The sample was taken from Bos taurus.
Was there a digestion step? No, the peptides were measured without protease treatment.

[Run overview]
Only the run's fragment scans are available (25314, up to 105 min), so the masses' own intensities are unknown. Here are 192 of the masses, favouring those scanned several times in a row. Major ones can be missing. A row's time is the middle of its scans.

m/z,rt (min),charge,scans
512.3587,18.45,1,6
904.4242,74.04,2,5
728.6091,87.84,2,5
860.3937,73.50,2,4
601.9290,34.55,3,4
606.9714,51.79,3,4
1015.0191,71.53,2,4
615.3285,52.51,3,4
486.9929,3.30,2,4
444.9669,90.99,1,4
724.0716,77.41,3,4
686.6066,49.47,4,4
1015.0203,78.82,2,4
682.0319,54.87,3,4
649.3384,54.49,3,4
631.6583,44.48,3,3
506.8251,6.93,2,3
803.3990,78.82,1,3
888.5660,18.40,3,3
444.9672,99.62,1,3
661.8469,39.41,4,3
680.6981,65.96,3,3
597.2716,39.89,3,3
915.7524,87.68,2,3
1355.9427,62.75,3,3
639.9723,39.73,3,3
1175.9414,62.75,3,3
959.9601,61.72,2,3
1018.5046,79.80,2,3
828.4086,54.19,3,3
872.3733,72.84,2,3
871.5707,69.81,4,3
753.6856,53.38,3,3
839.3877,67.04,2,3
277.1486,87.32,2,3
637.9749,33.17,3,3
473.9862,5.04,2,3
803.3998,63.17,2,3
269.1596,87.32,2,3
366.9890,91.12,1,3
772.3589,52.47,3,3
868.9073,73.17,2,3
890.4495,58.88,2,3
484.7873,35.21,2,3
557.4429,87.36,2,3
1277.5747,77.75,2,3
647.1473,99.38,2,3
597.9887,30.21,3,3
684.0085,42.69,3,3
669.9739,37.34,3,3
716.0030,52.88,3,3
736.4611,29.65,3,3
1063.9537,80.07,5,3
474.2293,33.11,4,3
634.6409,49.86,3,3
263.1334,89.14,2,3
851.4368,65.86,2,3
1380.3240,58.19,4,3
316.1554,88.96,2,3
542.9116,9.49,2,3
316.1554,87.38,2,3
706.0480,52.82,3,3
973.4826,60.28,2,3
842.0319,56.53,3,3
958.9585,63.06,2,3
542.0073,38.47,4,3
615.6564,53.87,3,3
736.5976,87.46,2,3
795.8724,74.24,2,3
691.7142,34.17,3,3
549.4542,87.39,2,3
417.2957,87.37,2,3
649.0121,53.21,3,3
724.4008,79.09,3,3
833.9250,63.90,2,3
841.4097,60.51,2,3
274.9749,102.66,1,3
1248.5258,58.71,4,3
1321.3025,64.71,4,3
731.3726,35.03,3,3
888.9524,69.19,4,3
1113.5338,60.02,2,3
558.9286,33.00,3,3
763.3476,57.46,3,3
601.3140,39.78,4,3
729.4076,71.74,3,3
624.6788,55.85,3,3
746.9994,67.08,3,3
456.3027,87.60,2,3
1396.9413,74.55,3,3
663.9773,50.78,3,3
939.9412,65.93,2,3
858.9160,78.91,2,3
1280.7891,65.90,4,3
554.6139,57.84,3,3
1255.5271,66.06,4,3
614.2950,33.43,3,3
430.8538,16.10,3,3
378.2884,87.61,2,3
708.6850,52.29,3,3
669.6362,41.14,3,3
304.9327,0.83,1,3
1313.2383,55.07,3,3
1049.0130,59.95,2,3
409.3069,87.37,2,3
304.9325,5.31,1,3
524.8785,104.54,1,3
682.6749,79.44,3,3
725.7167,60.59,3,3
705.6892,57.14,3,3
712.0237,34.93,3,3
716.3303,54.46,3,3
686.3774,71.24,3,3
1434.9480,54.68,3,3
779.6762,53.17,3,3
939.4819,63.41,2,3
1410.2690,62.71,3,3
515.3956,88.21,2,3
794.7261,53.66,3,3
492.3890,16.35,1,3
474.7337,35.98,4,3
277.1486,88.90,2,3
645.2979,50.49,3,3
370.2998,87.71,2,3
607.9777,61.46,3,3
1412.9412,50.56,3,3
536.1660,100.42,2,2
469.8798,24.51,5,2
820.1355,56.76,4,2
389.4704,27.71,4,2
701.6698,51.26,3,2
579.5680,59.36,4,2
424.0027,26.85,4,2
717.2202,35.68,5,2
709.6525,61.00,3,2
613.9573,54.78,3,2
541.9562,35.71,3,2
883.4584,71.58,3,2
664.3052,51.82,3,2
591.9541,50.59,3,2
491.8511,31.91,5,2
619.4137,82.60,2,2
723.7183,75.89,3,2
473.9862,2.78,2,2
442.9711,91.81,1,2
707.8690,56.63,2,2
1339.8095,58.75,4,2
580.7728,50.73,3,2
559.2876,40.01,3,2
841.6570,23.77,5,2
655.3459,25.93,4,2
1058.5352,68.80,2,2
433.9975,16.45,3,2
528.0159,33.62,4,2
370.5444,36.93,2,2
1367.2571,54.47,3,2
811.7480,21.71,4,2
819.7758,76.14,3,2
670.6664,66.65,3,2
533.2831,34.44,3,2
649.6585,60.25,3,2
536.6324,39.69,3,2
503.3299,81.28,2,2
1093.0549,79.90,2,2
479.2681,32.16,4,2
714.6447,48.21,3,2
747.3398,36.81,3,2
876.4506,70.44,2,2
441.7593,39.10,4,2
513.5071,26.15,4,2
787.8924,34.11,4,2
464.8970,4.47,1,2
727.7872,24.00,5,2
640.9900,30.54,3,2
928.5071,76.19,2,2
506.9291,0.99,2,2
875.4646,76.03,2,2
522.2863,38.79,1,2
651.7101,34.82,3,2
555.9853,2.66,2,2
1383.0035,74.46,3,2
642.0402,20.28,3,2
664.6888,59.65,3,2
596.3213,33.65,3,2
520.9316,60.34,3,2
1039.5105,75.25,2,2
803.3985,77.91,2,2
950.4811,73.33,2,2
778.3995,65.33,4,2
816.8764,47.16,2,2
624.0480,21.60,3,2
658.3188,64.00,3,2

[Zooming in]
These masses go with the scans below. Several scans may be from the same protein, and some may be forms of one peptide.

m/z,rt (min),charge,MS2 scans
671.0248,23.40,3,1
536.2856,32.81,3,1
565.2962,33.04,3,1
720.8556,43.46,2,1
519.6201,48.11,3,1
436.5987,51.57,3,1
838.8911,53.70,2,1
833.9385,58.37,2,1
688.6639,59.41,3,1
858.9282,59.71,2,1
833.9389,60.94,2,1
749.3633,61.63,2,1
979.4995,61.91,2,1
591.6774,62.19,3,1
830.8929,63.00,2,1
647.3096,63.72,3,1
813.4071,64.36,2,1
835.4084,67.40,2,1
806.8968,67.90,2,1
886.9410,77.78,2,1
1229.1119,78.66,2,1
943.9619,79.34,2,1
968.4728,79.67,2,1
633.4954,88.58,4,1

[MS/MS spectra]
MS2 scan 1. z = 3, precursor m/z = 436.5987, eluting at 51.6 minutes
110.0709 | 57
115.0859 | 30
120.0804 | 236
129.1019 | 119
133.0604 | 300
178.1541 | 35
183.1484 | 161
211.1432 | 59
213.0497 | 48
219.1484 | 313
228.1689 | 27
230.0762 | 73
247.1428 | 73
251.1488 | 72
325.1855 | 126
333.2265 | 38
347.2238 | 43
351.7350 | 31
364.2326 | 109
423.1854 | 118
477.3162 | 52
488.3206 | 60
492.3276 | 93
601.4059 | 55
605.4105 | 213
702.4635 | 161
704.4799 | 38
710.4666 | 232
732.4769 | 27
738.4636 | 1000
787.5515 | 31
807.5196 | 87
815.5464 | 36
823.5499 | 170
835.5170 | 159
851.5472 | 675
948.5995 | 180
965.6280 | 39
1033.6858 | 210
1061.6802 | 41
Marked peaks: imm(H) = 110.0709; imm(F) = 120.0804; y2 = 133.0604; internal PL-28 = 183.1484; internal PL = 211.1432; internal VF-28 = 219.1484; internal VF = 247.1428; internal HL = 251.1488; y4-18 = 325.1855; internal HLL = 364.2326; b4 = 492.3276; a6 = 710.4666; b6 = 738.4636; a7 = 823.5499; b7 = 851.5472
Best candidate: KHLLVFINPLGG - probable, 85%; else another sequence or form - unlikely, 15%

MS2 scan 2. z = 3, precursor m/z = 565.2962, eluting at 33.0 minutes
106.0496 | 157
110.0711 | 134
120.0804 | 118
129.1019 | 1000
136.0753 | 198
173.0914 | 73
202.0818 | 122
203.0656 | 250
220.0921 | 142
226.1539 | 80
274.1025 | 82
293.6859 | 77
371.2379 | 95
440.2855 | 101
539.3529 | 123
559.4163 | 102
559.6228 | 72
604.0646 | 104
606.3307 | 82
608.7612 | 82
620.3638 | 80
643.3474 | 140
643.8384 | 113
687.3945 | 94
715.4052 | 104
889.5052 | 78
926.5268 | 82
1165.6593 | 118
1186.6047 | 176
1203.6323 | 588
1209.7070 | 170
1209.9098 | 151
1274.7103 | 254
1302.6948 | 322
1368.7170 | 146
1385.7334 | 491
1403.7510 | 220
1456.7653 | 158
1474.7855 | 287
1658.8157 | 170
Marked peaks: y1 = 106.0496; imm(Y) = 136.0753; internal TA = 173.0914; y2-18 = 202.0818; y2-17 = 203.0656; y2 = 220.0921; internal PK = 226.1539; y3-17 = 274.1025; b4 = 440.2855; b5 = 539.3529; p-17^3 = 559.6228; b12-17^2 = 643.3474; b9 = 926.5268; b11-17 = 1186.6047; b11 = 1203.6323; a12 = 1274.7103; b12 = 1302.6948; b13-18 = 1385.7334; b13 = 1403.7510; b14-18 = 1456.7653; b14 = 1474.7855
Best candidate: TPKIVSGKDYNVTANS - confident, 99%

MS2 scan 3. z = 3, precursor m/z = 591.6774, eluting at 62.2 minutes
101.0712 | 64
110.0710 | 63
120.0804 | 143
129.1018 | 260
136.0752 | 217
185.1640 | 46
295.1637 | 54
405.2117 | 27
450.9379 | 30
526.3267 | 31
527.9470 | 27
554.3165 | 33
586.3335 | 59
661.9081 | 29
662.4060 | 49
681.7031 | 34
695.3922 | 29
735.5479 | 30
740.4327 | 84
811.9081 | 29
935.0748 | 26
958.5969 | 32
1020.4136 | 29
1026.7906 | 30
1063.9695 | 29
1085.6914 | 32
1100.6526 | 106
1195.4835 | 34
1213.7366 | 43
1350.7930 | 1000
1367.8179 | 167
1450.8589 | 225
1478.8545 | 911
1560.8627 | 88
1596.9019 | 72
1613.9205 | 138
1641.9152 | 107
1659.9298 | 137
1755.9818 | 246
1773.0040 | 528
Marked peaks: imm(Q) = 101.0712; imm(H) = 110.0710; imm(F) = 120.0804; imm(Y) = 136.0752; a2 = 185.1640; y2 = 295.1637; y3-18 = 405.2117; b5-17 = 586.3335; b9 = 1100.6526; b10 = 1213.7366; b11 = 1350.7930; a12 = 1450.8589; b12 = 1478.8545; y12 = 1560.8627; a13 = 1613.9205; b13 = 1641.9152; y13 = 1659.9298; p = 1773.0040
Best candidate: LVSFRLIRDLHQYL - probable, 95%

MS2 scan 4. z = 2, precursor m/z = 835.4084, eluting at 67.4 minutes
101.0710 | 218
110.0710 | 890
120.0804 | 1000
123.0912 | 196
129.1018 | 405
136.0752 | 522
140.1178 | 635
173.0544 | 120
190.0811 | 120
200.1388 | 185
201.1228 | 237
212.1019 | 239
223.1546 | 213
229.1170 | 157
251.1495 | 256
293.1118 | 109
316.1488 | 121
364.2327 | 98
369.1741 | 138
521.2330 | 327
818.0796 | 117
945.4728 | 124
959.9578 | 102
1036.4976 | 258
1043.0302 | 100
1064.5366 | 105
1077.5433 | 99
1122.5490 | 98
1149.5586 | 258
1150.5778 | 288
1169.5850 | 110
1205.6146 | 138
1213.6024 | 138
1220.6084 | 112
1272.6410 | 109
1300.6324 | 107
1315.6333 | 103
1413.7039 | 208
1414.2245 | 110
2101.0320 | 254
Marked peaks: imm(F) = 120.0804; imm(Y) = 136.0752; y2-17 = 173.0544; y2 = 190.0811; a2 = 201.1228; b2 = 229.1170; b3 = 316.1488; y5 = 521.2330; b9 = 1036.4976; y10 = 1077.5433
Best candidate: DLSYNSIKDLPSFNG - probable, 90%

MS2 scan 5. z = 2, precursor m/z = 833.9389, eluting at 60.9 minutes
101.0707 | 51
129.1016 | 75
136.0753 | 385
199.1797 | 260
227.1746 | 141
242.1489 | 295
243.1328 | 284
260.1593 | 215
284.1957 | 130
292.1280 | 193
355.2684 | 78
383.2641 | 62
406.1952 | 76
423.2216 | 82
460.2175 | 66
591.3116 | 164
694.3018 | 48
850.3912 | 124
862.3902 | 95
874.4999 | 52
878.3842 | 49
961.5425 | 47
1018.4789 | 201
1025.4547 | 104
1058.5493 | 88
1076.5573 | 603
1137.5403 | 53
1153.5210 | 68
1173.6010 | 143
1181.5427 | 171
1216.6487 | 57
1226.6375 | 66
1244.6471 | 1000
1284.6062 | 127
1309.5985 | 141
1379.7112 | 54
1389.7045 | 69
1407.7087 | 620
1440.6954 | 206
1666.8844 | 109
Marked peaks: imm(Q) = 101.0707; imm(Y) = 136.0753; a2 = 199.1797; b2 = 227.1746; y2-18 = 242.1489; y2-17 = 243.1328; y2 = 260.1593; b3 = 284.1957; internal YQ = 292.1280; a4 = 355.2684; b4 = 383.2641; y3-17 = 406.1952; y3 = 423.2216; internal PAYQ = 460.2175; y5 = 591.3116; b8 = 874.4999; b10-18 = 1058.5493; b10 = 1076.5573; y10 = 1137.5403; b11 = 1173.6010; a12 = 1216.6487; b12-18 = 1226.6375; b12 = 1244.6471; y11 = 1284.6062; a13 = 1379.7112; b13-18 = 1389.7045; b13 = 1407.7087; y13 = 1440.6954
Best candidate: IIGVFKSESDPAYQL - confident, 99%

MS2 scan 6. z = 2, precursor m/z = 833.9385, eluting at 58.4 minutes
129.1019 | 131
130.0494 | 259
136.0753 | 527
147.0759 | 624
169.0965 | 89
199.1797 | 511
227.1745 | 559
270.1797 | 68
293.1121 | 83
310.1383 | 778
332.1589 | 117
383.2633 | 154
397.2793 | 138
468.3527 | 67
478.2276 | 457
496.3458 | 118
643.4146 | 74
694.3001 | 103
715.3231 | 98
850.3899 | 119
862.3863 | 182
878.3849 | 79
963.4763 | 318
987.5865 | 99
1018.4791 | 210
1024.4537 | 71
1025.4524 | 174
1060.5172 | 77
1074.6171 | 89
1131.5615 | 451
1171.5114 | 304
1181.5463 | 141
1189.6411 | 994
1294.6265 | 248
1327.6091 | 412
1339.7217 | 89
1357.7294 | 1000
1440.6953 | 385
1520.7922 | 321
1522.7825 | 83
Marked peaks: y1-17 = 130.0494; imm(Y) = 136.0753; y1 = 147.0759; internal PA = 169.0965; a2 = 199.1797; b2 = 227.1745; internal IGV = 270.1797; y2-17 = 293.1121; y2 = 310.1383; internal PAY = 332.1589; internal IIGV = 383.2633; b4 = 397.2793; a5 = 468.3527; y4 = 478.2276; b5 = 496.3458; b6 = 643.4146; b9 = 987.5865; y9 = 1024.4537; b10 = 1074.6171; y10 = 1171.5114; b11 = 1189.6411; y12 = 1327.6091; b13-18 = 1339.7217; b13 = 1357.7294; y13 = 1440.6953; b14 = 1520.7922
Best candidate: IIIGVFKSESDPAYQ - confident, 99%

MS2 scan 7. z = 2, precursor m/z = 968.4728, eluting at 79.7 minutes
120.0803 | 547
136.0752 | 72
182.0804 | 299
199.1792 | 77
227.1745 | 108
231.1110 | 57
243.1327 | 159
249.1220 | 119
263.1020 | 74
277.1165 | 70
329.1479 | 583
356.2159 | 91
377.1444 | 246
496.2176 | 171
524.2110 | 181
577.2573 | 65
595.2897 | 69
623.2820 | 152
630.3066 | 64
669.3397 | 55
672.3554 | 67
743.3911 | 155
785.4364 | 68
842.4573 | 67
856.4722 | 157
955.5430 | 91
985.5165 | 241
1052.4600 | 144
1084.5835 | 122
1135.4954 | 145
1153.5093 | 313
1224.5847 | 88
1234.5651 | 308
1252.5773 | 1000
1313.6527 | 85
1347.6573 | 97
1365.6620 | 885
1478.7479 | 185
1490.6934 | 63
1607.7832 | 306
Marked peaks: imm(F) = 120.0803; imm(Y) = 136.0752; y1 = 182.0804; internal LL-28 = 199.1792; internal LL = 227.1745; internal LE = 243.1327; internal EF-28 = 249.1220; b2 = 263.1020; internal EF = 277.1165; y2 = 329.1479; internal LLE = 356.2159; b3 = 377.1444; a4 = 496.2176; b4 = 524.2110; b10^2 = 577.2573; b5 = 623.2820; b9 = 1052.4600; b10-18 = 1135.4954; b10 = 1153.5093; a11 = 1224.5847; b11-18 = 1234.5651; b11 = 1252.5773; y11 = 1313.6527; b12-18 = 1347.6573; b12 = 1365.6620; b13 = 1478.7479; b14 = 1607.7832
Best candidate: FDNFVADKDTVLLEFY - confident, 99%

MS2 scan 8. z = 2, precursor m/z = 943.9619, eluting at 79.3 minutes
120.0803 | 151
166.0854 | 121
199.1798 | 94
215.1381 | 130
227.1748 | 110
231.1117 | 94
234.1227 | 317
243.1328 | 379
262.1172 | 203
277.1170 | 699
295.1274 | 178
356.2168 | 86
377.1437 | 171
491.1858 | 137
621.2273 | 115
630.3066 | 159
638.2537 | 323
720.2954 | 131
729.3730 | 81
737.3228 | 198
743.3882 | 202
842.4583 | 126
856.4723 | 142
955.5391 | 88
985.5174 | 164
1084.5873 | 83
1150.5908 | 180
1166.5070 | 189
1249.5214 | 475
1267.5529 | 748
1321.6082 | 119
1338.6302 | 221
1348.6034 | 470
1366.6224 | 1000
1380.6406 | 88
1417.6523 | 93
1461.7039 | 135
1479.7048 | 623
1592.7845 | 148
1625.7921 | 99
Marked peaks: imm(F) = 120.0803; y1 = 166.0854; internal LL-28 = 199.1798; internal LE-28 = 215.1381; internal LL = 227.1748; a2 = 234.1227; internal LE = 243.1328; b2 = 262.1172; y2-18 = 277.1170; y2 = 295.1274; internal LLE = 356.2168; b3 = 377.1437; b4 = 491.1858; b5-17 = 621.2273; b5 = 638.2537; b6-17 = 720.2954; b6 = 737.3228; y10 = 1150.5908; b10 = 1166.5070; b11 = 1267.5529; a12 = 1338.6302; b12-18 = 1348.6034; b12 = 1366.6224; b13-18 = 1461.7039; b13 = 1479.7048; b14 = 1592.7845; y14 = 1625.7921
Best candidate: NFDNFVADKDTVLLEF - confident, 99%

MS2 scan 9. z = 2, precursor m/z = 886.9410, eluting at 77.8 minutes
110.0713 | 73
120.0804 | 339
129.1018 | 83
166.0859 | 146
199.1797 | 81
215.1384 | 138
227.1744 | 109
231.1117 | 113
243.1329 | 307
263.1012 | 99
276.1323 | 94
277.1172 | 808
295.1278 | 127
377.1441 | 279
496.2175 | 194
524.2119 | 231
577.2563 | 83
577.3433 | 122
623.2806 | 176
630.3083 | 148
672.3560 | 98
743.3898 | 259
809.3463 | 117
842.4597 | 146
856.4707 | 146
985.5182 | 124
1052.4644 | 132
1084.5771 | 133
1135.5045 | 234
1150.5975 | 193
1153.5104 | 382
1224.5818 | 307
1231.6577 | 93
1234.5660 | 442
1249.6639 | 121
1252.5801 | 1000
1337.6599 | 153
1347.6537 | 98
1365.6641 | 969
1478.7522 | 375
Relative to scan 8, the neutral mass is about 114.04 Da lighter. Recurring here: that scan's y1, y2 and y10. Shifted by that mass: scan 8's b3 to 263.1012 (b2 here), b4 to 377.1441 (b3 here), b5 to 524.2119 (b4 here), b6 to 623.2806 (b5 here), b10 to 1052.4644 (b9 here).
Marked peaks: imm(F) = 120.0804; y1 = 166.0859; internal LL-28 = 199.1797; internal LE-28 = 215.1384; internal LL = 227.1744; internal LE = 243.1329; b2 = 263.1012; y2-18 = 277.1172; y2 = 295.1278; b3 = 377.1441; a4 = 496.2175; b4 = 524.2119; b10^2 = 577.2563; b5 = 623.2806; b7 = 809.3463; b9 = 1052.4644; b10-18 = 1135.5045; y10 = 1150.5975; b10 = 1153.5104; a11 = 1224.5818; y11-18 = 1231.6577; b11-18 = 1234.5660; y11 = 1249.6639; b11 = 1252.5801; a12 = 1337.6599; b12-18 = 1347.6537; b12 = 1365.6641; b13 = 1478.7522
Best candidate: FDNFVADKDTVLLEF - confident, 99%

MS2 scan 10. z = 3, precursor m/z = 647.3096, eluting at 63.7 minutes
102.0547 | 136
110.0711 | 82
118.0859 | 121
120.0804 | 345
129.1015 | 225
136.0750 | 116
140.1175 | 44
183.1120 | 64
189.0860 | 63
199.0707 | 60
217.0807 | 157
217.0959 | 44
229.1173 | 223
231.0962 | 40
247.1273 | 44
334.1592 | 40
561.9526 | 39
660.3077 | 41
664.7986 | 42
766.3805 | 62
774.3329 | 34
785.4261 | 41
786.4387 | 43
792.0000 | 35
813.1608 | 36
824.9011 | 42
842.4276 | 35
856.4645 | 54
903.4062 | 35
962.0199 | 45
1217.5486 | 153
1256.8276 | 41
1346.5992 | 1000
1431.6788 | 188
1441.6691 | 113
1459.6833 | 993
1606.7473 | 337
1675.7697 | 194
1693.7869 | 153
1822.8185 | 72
Marked peaks: none made
Best candidate: unknown

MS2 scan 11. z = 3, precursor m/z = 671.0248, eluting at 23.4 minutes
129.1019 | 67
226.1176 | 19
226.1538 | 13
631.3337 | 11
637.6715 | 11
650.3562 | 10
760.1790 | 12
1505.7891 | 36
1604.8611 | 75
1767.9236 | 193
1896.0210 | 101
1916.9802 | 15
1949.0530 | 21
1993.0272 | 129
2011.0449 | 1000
Marked peaks: b2-18 = 226.1176; y13 = 1505.7891; y14 = 1604.8611; y15 = 1767.9236; y16 = 1896.0210; p = 2011.0449
Best candidate: DKYVFRMQKTHKSKGGT - probable, 90%

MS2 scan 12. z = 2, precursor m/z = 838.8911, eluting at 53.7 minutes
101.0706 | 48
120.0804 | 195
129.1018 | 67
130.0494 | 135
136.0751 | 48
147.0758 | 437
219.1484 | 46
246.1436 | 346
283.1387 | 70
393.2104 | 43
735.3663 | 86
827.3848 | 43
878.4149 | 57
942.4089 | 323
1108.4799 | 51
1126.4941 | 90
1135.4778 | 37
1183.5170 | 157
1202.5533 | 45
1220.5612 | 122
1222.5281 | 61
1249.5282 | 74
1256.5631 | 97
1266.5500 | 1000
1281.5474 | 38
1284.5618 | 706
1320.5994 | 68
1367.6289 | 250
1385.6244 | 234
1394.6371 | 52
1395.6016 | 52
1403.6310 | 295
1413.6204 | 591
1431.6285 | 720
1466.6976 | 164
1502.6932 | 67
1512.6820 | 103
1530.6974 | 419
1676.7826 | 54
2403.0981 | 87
Marked peaks: imm(Q) = 101.0706; imm(F) = 120.0804; y1-17 = 130.0494; y1 = 147.0758; y2 = 246.1436; b3 = 283.1387; y3 = 393.2104; y7 = 735.3663; b7 = 827.3848; b8-64 = 878.4149; b8 = 942.4089; b10-18 = 1108.4799; b10 = 1126.4941; b11 = 1183.5170; b12-64 = 1220.5612; a12 = 1256.5631; b12-18 = 1266.5500; y11 = 1281.5474; b12 = 1284.5618; b13-64 = 1367.6289; y12 = 1394.6371; a13 = 1403.6310; b13-18 = 1413.6204; b13 = 1431.6285; b14-64 = 1466.6976; a14 = 1502.6932; b14-18 = 1512.6820; b14 = 1530.6974
Best candidate: GPQLFHM[+15.9949]DPSGTFVQ - confident, 99%

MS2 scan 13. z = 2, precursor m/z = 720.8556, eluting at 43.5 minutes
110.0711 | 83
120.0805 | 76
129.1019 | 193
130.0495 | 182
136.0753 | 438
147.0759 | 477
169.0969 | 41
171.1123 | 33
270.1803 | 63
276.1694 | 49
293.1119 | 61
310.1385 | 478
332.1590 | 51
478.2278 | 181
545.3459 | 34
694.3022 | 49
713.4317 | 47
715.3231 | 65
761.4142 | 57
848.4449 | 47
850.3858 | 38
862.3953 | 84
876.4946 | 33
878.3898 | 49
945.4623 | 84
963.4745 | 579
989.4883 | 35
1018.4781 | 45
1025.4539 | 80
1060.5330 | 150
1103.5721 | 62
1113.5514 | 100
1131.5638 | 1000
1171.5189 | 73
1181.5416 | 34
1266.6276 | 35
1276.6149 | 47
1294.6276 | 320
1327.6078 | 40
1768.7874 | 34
Relative to scan 6, the neutral mass is about 226.17 Da lighter. The peaks in common include scan 6's y1, y2, y4, y10 and y12. Shifted by that mass: that scan's b4 to 171.1123 (b2 here), b5 to 270.1803 (b3 here), b9 to 761.4142 (b7 here), b10 to 848.4449 (b8 here), b11 to 963.4745 (b9 here).
Marked peaks: imm(F) = 120.0805; y1-17 = 130.0495; imm(Y) = 136.0753; y1 = 147.0759; internal PA = 169.0969; b2 = 171.1123; b3 = 270.1803; internal FK = 276.1694; y2-17 = 293.1119; y2 = 310.1385; internal PAY = 332.1590; y4 = 478.2278; b5 = 545.3459; b7 = 761.4142; b8 = 848.4449; b9-18 = 945.4623; b9 = 963.4745; b10 = 1060.5330; a11 = 1103.5721; b11-18 = 1113.5514; b11 = 1131.5638; y10 = 1171.5189; a12 = 1266.6276; b12-18 = 1276.6149; b12 = 1294.6276; y12 = 1327.6078
Best candidate: IGVFKSESDPAYQ - confident, 99%

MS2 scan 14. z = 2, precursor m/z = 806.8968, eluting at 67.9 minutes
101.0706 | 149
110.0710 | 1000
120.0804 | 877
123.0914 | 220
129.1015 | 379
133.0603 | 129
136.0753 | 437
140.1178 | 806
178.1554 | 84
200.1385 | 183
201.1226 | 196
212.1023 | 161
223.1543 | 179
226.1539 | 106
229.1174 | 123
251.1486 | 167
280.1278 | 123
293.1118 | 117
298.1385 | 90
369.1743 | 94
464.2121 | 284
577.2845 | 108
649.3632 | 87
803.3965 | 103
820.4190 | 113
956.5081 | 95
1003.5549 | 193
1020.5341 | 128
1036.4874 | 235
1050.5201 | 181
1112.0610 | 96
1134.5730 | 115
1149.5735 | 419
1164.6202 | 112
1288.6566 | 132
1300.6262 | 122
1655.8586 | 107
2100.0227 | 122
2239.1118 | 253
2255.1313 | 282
Against scan 4, this peptide measures about 57.02 Da lighter. Shared peaks include that scan's b2 and b9. Shifted by that mass: that scan's y2 to 133.0603 (y1 here), y5 to 464.2121 (y4 here), y10 to 1020.5341 (y9 here).
Marked peaks: imm(F) = 120.0804; y1 = 133.0603; imm(Y) = 136.0753; a2 = 201.1226; b2 = 229.1174; y2 = 280.1278; b3-18 = 298.1385; y4 = 464.2121; y7-17 = 803.3965; y7 = 820.4190; y9 = 1020.5341; b9 = 1036.4874; y10 = 1134.5730; b10 = 1149.5735
Best candidate: DLSYNSIKDLPSFN - confident, 99%

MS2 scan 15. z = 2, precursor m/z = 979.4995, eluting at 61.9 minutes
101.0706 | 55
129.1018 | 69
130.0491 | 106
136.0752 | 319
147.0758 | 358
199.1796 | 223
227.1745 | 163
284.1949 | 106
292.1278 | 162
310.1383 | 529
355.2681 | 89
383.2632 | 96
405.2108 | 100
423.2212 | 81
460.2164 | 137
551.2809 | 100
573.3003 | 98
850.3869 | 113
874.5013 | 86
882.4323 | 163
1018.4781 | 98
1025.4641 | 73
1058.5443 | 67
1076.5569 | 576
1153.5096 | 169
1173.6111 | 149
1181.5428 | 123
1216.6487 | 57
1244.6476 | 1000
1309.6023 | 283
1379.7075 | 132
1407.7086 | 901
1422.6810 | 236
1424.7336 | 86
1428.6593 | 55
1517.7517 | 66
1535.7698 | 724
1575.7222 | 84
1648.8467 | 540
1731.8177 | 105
Against scan 5, the neutral mass is about 291.12 Da heavier. The peaks in common include that scan's b2, b3, b4, b8, b10, b11, b12 and b13. Moved by the same mass: that scan's y2 to 551.2809 (y4 here), y5 to 882.4323 (y7 here), y10 to 1428.6593 (y12 here), y11 to 1575.7222 (y13 here), y13 to 1731.8177 (y15 here).
Marked peaks: imm(Q) = 101.0706; y1-17 = 130.0491; imm(Y) = 136.0752; y1 = 147.0758; a2 = 199.1796; b2 = 227.1745; b3 = 284.1949; y2-18 = 292.1278; y2 = 310.1383; a4 = 355.2681; b4 = 383.2632; y3-18 = 405.2108; y3 = 423.2212; internal PAYQ = 460.2164; y4 = 551.2809; internal PAYQL = 573.3003; b8 = 874.5013; y7 = 882.4323; b10-18 = 1058.5443; b10 = 1076.5569; b11 = 1173.6111; a12 = 1216.6487; b12 = 1244.6476; a13 = 1379.7075; b13 = 1407.7086; y12 = 1428.6593; b14-18 = 1517.7517; b14 = 1535.7698; y13 = 1575.7222; b15 = 1648.8467; y15 = 1731.8177
Best candidate: IIGVFKSESDPAYQLYQ - confident, 99%

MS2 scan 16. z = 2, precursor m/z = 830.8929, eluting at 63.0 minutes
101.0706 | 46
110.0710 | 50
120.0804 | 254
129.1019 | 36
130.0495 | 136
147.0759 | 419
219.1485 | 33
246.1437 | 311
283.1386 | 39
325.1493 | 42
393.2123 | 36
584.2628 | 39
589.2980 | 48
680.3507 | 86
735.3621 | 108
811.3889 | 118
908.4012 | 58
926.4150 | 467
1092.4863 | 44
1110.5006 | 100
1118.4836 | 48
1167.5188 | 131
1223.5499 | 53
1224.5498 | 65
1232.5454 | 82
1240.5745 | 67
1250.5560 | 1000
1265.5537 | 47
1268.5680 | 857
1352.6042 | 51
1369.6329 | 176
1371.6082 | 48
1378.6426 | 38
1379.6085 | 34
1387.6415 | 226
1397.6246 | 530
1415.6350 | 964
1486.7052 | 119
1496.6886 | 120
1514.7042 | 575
Against scan 12, this peptide measures about 16.00 Da lighter. Recurring here: that scan's b3, y1, y2, y3 and y7. Moved by the same mass: scan 12's b7 to 811.3889, b8 to 926.4150, b10 to 1110.5006, b11 to 1167.5188, b12 to 1268.5680.
Marked peaks: imm(Q) = 101.0706; imm(H) = 110.0710; imm(F) = 120.0804; y1-17 = 130.0495; y1 = 147.0759; y2 = 246.1437; b3 = 283.1386; y3 = 393.2123; b11^2 = 584.2628; internal PSGTFV = 589.2980; b6 = 680.3507; y7 = 735.3621; b7 = 811.3889; b8-18 = 908.4012; b8 = 926.4150; b10-18 = 1092.4863; b10 = 1110.5006; y10 = 1118.4836; b11 = 1167.5188; a12 = 1240.5745; b12-18 = 1250.5560; y11 = 1265.5537; b12 = 1268.5680; y12 = 1378.6426; a13 = 1387.6415; b13-18 = 1397.6246; b13 = 1415.6350; a14 = 1486.7052; b14-18 = 1496.6886; b14 = 1514.7042
Best candidate: GPQLFHMDPSGTFVQ - confident, 99%

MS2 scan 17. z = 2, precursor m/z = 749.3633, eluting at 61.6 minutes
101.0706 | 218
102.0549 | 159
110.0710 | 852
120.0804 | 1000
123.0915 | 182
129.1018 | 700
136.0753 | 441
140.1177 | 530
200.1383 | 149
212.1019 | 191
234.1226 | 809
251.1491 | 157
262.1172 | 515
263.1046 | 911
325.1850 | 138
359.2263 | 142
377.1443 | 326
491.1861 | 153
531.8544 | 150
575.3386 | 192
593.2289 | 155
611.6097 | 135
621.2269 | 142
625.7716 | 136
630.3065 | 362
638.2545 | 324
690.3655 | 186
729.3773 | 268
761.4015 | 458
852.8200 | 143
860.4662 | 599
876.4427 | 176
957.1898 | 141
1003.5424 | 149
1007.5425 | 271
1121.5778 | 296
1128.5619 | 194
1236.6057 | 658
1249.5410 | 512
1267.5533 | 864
Against scan 8, the neutral mass is about 389.20 Da lighter. Shared peaks include scan 8's b2, b3, b4, b5 and b11. Shifted by that mass: that scan's y10 to 761.4015 (y7 here), y14 to 1236.6057 (y11 here).
Marked peaks: imm(F) = 120.0804; a2 = 234.1226; b2 = 262.1172; b3 = 377.1443; b4 = 491.1861; y5 = 575.3386; b5-17 = 621.2269; b11-17^2 = 625.7716; b5 = 638.2545; y6 = 690.3655; y7 = 761.4015; y8 = 860.4662; y9 = 1007.5425; y10 = 1121.5778; y11 = 1236.6057; b11-18 = 1249.5410; b11 = 1267.5533
Best candidate: NFDNFVADKDTVL - confident, 99%

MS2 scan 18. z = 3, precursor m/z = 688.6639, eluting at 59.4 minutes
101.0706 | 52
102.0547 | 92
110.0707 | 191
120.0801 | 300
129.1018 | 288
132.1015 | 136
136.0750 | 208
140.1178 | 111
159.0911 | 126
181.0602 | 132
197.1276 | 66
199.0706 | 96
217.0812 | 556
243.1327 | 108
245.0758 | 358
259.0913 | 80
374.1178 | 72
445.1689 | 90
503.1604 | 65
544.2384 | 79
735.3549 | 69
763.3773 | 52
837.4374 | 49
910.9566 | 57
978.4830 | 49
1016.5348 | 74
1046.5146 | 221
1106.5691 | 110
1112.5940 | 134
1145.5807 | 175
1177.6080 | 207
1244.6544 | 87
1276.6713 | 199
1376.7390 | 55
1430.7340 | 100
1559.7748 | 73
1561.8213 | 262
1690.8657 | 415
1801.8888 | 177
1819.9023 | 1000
Marked peaks: imm(E) = 102.0547; y1 = 132.1015; imm(Y) = 136.0750; imm(W) = 159.0911; internal PV = 197.1276; a2 = 217.0812; y2-18 = 243.1327; b2 = 245.0758; internal EE = 259.0913; b3 = 374.1178; internal EEW = 445.1689; b4 = 503.1604; internal EEWV = 544.2384; y6 = 735.3549; b13^2 = 763.3773; y8 = 978.4830; y9 = 1106.5691; y10 = 1177.6080; y11 = 1276.6713; y13 = 1561.8213; y14 = 1690.8657; y15-18 = 1801.8888; y15 = 1819.9023
Best candidate: DEEEWVVAKDKPVYDEL - confident, 99%

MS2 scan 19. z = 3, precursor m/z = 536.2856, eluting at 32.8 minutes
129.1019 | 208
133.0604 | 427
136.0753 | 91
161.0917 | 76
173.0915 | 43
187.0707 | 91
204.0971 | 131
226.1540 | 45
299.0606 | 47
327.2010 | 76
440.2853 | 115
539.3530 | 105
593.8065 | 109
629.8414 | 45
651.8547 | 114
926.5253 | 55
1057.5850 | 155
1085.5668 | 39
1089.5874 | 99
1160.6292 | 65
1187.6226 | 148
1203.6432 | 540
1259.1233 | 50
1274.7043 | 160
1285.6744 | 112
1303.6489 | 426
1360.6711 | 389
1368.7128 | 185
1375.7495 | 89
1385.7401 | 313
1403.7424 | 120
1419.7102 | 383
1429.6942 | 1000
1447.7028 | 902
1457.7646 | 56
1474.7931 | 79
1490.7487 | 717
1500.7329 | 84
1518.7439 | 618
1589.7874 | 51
Relative to scan 2, the neutral mass is about 87.03 Da lighter. Shared peaks include that scan's b4, b5, b9, b11, b13 and b14. Shifted by that mass: scan 2's y2 to 133.0604 (y1 here).
Marked peaks: y1 = 133.0604; imm(Y) = 136.0753; y2-17 = 187.0707; y2 = 204.0971; b3 = 327.2010; b4 = 440.2853; b5 = 539.3530; b11-17^2 = 593.8065; b12^2 = 651.8547; b9 = 926.5253; b10 = 1089.5874; b11 = 1203.6432; b12-17 = 1285.6744; a13 = 1375.7495; b13-18 = 1385.7401; b13 = 1403.7424; b14-17 = 1457.7646; b14 = 1474.7931
Best candidate: TPKIVSGKDYNVTAN - confident, 99%

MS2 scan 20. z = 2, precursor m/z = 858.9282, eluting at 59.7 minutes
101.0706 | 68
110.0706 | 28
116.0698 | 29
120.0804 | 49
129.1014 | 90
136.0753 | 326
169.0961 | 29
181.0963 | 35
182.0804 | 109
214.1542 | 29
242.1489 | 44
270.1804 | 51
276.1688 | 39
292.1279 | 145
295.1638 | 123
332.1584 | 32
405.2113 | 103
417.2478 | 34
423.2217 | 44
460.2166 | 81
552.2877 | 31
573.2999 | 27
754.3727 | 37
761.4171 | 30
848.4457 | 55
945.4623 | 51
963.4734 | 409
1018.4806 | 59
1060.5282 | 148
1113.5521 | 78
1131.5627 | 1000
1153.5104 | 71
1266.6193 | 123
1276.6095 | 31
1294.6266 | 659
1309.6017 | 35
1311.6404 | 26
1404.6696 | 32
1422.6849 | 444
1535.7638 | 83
Compared with scan 13, the neutral mass is about 276.15 Da heavier. Shared peaks include that scan's b3, b7, b8, b9, b10, b11 and b12. Moved by the same mass: that scan's y1 to 423.2217 (y3 here), y4 to 754.3727 (y6 here).
Marked peaks: imm(Q) = 101.0706; imm(F) = 120.0804; imm(Y) = 136.0753; internal PA = 169.0961; y1 = 182.0804; internal QL-28 = 214.1542; internal QL = 242.1489; b3 = 270.1804; internal FK = 276.1688; internal YQ = 292.1279; y2 = 295.1638; internal PAY = 332.1584; y3-18 = 405.2113; b4 = 417.2478; y3 = 423.2217; internal PAYQ = 460.2166; internal PAYQL = 573.2999; y6 = 754.3727; b7 = 761.4171; b8 = 848.4457; b9-18 = 945.4623; b9 = 963.4734; b10 = 1060.5282; b11-18 = 1113.5521; b11 = 1131.5627; b12-18 = 1276.6095; b12 = 1294.6266; b13-18 = 1404.6696; b13 = 1422.6849; b14 = 1535.7638
Best candidate: IGVFKSESDPAYQLY - confident, 99%

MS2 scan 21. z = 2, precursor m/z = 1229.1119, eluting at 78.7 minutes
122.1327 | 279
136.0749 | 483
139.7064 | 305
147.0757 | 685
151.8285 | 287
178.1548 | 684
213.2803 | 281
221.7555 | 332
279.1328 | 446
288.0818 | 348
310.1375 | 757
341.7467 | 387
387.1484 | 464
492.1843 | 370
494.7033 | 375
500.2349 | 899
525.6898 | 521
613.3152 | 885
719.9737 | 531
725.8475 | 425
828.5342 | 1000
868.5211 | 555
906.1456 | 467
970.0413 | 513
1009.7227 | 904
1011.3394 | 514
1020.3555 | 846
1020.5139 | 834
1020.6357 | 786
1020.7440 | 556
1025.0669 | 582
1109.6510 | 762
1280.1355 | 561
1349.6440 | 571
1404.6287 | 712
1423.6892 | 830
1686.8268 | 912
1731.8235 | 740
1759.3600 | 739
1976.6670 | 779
Against scan 15, the neutral mass is about 499.22 Da heavier. Recurring here: scan 15's y1, y2 and y15.
Marked peaks: imm(Y) = 136.0749; y1 = 147.0757; b3 = 288.0818; y2 = 310.1375; b4 = 387.1484; b5 = 500.2349; b6 = 613.3152; y15 = 1731.8235
Best candidate: GDDVIIIGVFKSESDPAYQLYQ - probable, 90%

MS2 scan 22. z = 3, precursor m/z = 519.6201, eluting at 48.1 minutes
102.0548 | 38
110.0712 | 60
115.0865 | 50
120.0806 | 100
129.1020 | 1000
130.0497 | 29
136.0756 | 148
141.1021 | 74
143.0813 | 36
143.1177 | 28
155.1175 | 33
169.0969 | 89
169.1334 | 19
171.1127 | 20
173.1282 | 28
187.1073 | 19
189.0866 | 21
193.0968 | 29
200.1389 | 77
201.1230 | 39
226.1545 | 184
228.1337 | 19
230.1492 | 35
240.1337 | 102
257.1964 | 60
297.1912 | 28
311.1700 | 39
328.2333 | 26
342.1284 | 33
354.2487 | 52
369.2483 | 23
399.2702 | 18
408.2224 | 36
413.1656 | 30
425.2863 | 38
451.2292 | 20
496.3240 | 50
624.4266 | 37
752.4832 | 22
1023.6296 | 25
Marked peaks: none made
Best candidate: unidentified

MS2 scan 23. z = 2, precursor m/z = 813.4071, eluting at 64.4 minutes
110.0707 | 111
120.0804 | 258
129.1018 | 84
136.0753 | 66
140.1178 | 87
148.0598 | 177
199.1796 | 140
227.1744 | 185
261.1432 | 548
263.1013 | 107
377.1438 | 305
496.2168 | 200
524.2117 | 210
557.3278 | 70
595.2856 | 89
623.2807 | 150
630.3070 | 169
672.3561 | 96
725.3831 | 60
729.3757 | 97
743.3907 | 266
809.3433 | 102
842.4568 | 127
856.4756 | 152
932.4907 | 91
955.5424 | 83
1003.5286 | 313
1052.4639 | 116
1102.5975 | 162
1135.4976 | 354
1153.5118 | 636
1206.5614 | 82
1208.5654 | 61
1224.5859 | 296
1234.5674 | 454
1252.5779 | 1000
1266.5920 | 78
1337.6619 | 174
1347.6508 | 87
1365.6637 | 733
Against scan 9, the neutral mass is about 147.07 Da lighter. Shared peaks include scan 9's b3, b4, b5, b7, b9, b10, b11 and b12. Shifted by that mass: scan 9's y2 to 148.0598 (y1 here), y10 to 1003.5286 (y9 here), y11 to 1102.5975 (y10 here).
Marked peaks: imm(F) = 120.0804; y1 = 148.0598; internal LL-28 = 199.1796; internal LL = 227.1744; y2 = 261.1432; b2 = 263.1013; b3 = 377.1438; a4 = 496.2168; b4 = 524.2117; a5 = 595.2856; b5 = 623.2807; b7 = 809.3433; y8 = 932.4907; y9 = 1003.5286; b9 = 1052.4639; y10 = 1102.5975; b10-18 = 1135.4976; b10 = 1153.5118; a11 = 1224.5859; b11-18 = 1234.5674; b11 = 1252.5779; a12 = 1337.6619; b12-18 = 1347.6508; b12 = 1365.6637
Best candidate: FDNFVADKDTVLLE - confident, 99%

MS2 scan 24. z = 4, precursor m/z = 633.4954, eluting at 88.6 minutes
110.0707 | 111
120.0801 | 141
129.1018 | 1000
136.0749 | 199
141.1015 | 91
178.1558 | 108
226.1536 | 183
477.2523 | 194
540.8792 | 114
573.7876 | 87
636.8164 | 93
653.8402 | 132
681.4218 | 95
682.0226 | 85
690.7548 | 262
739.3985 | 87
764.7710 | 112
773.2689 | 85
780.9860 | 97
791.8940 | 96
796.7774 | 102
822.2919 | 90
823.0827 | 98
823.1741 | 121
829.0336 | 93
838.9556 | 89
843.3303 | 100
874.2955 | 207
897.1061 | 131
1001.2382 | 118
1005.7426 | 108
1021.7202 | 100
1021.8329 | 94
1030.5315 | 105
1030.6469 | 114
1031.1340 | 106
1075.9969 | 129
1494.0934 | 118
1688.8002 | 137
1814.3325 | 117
Marked peaks: none made
Best candidate: unknown

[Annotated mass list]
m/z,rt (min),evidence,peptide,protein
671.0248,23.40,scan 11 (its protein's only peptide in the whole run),DKYVFRMQKTHKSKGGT,MIS18BP1 (rests on one peptide)
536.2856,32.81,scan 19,TPKIVSGKDYNVTAN,LDHA
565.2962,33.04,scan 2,TPKIVSGKDYNVTANS,LDHA
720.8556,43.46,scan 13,IGVFKSESDPAYQ,PDIA4
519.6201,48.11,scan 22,unknown,-
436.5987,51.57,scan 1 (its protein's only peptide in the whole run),KHLLVFINPLGG,CERK (rests on one peptide)
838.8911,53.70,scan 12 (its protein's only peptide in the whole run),GPQLFHM[+15.9949]DPSGTFVQ,PSMA5 (rests on one peptide)
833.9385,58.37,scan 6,IIIGVFKSESDPAYQ,PDIA4
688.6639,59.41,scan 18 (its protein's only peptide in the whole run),DEEEWVVAKDKPVYDEL,EHD4 (rests on one peptide)
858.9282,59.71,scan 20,IGVFKSESDPAYQLY,PDIA4
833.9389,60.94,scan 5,IIGVFKSESDPAYQL,PDIA4
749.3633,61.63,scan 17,NFDNFVADKDTVL,PDIA4
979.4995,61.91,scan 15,IIGVFKSESDPAYQLYQ,PDIA4
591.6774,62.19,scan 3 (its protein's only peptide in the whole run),LVSFRLIRDLHQYL,TMEM199 (rests on one peptide)
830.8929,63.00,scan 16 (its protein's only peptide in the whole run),GPQLFHMDPSGTFVQ,PSMA5 (rests on one peptide)
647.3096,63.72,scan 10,unknown,-
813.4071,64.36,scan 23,FDNFVADKDTVLLE,PDIA4
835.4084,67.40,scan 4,DLSYNSIKDLPSFNG,LGR4
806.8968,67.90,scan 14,DLSYNSIKDLPSFN,LGR4
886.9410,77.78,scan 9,FDNFVADKDTVLLEF,PDIA4
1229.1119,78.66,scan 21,GDDVIIIGVFKSESDPAYQLYQ,PDIA4
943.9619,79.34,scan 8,NFDNFVADKDTVLLEF,PDIA4
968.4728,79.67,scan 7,FDNFVADKDTVLLEFY,PDIA4
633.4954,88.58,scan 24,unknown,-

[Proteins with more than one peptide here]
- Scans 2 and 19: 2 peptides of L-lactate dehydrogenase A chain (LDHA, P19858). These scans cover residues 74-89 of its 332 residues.
- Scans 4 and 14: 2 peptides of Leucine-rich repeat-containing G-protein coupled receptor 4 (LGR4, F1MLX5). These scans cover residues 349-363 of its 951 residues.
- Scans 5, 6, 7, 8, 9, 13, 15, 17, 20, 21 and 23: 11 peptides of Protein disulfide-isomerase A4 (PDIA4, Q29RV1). These scans cover residues 70-86 and 302-323 of its 643 residues.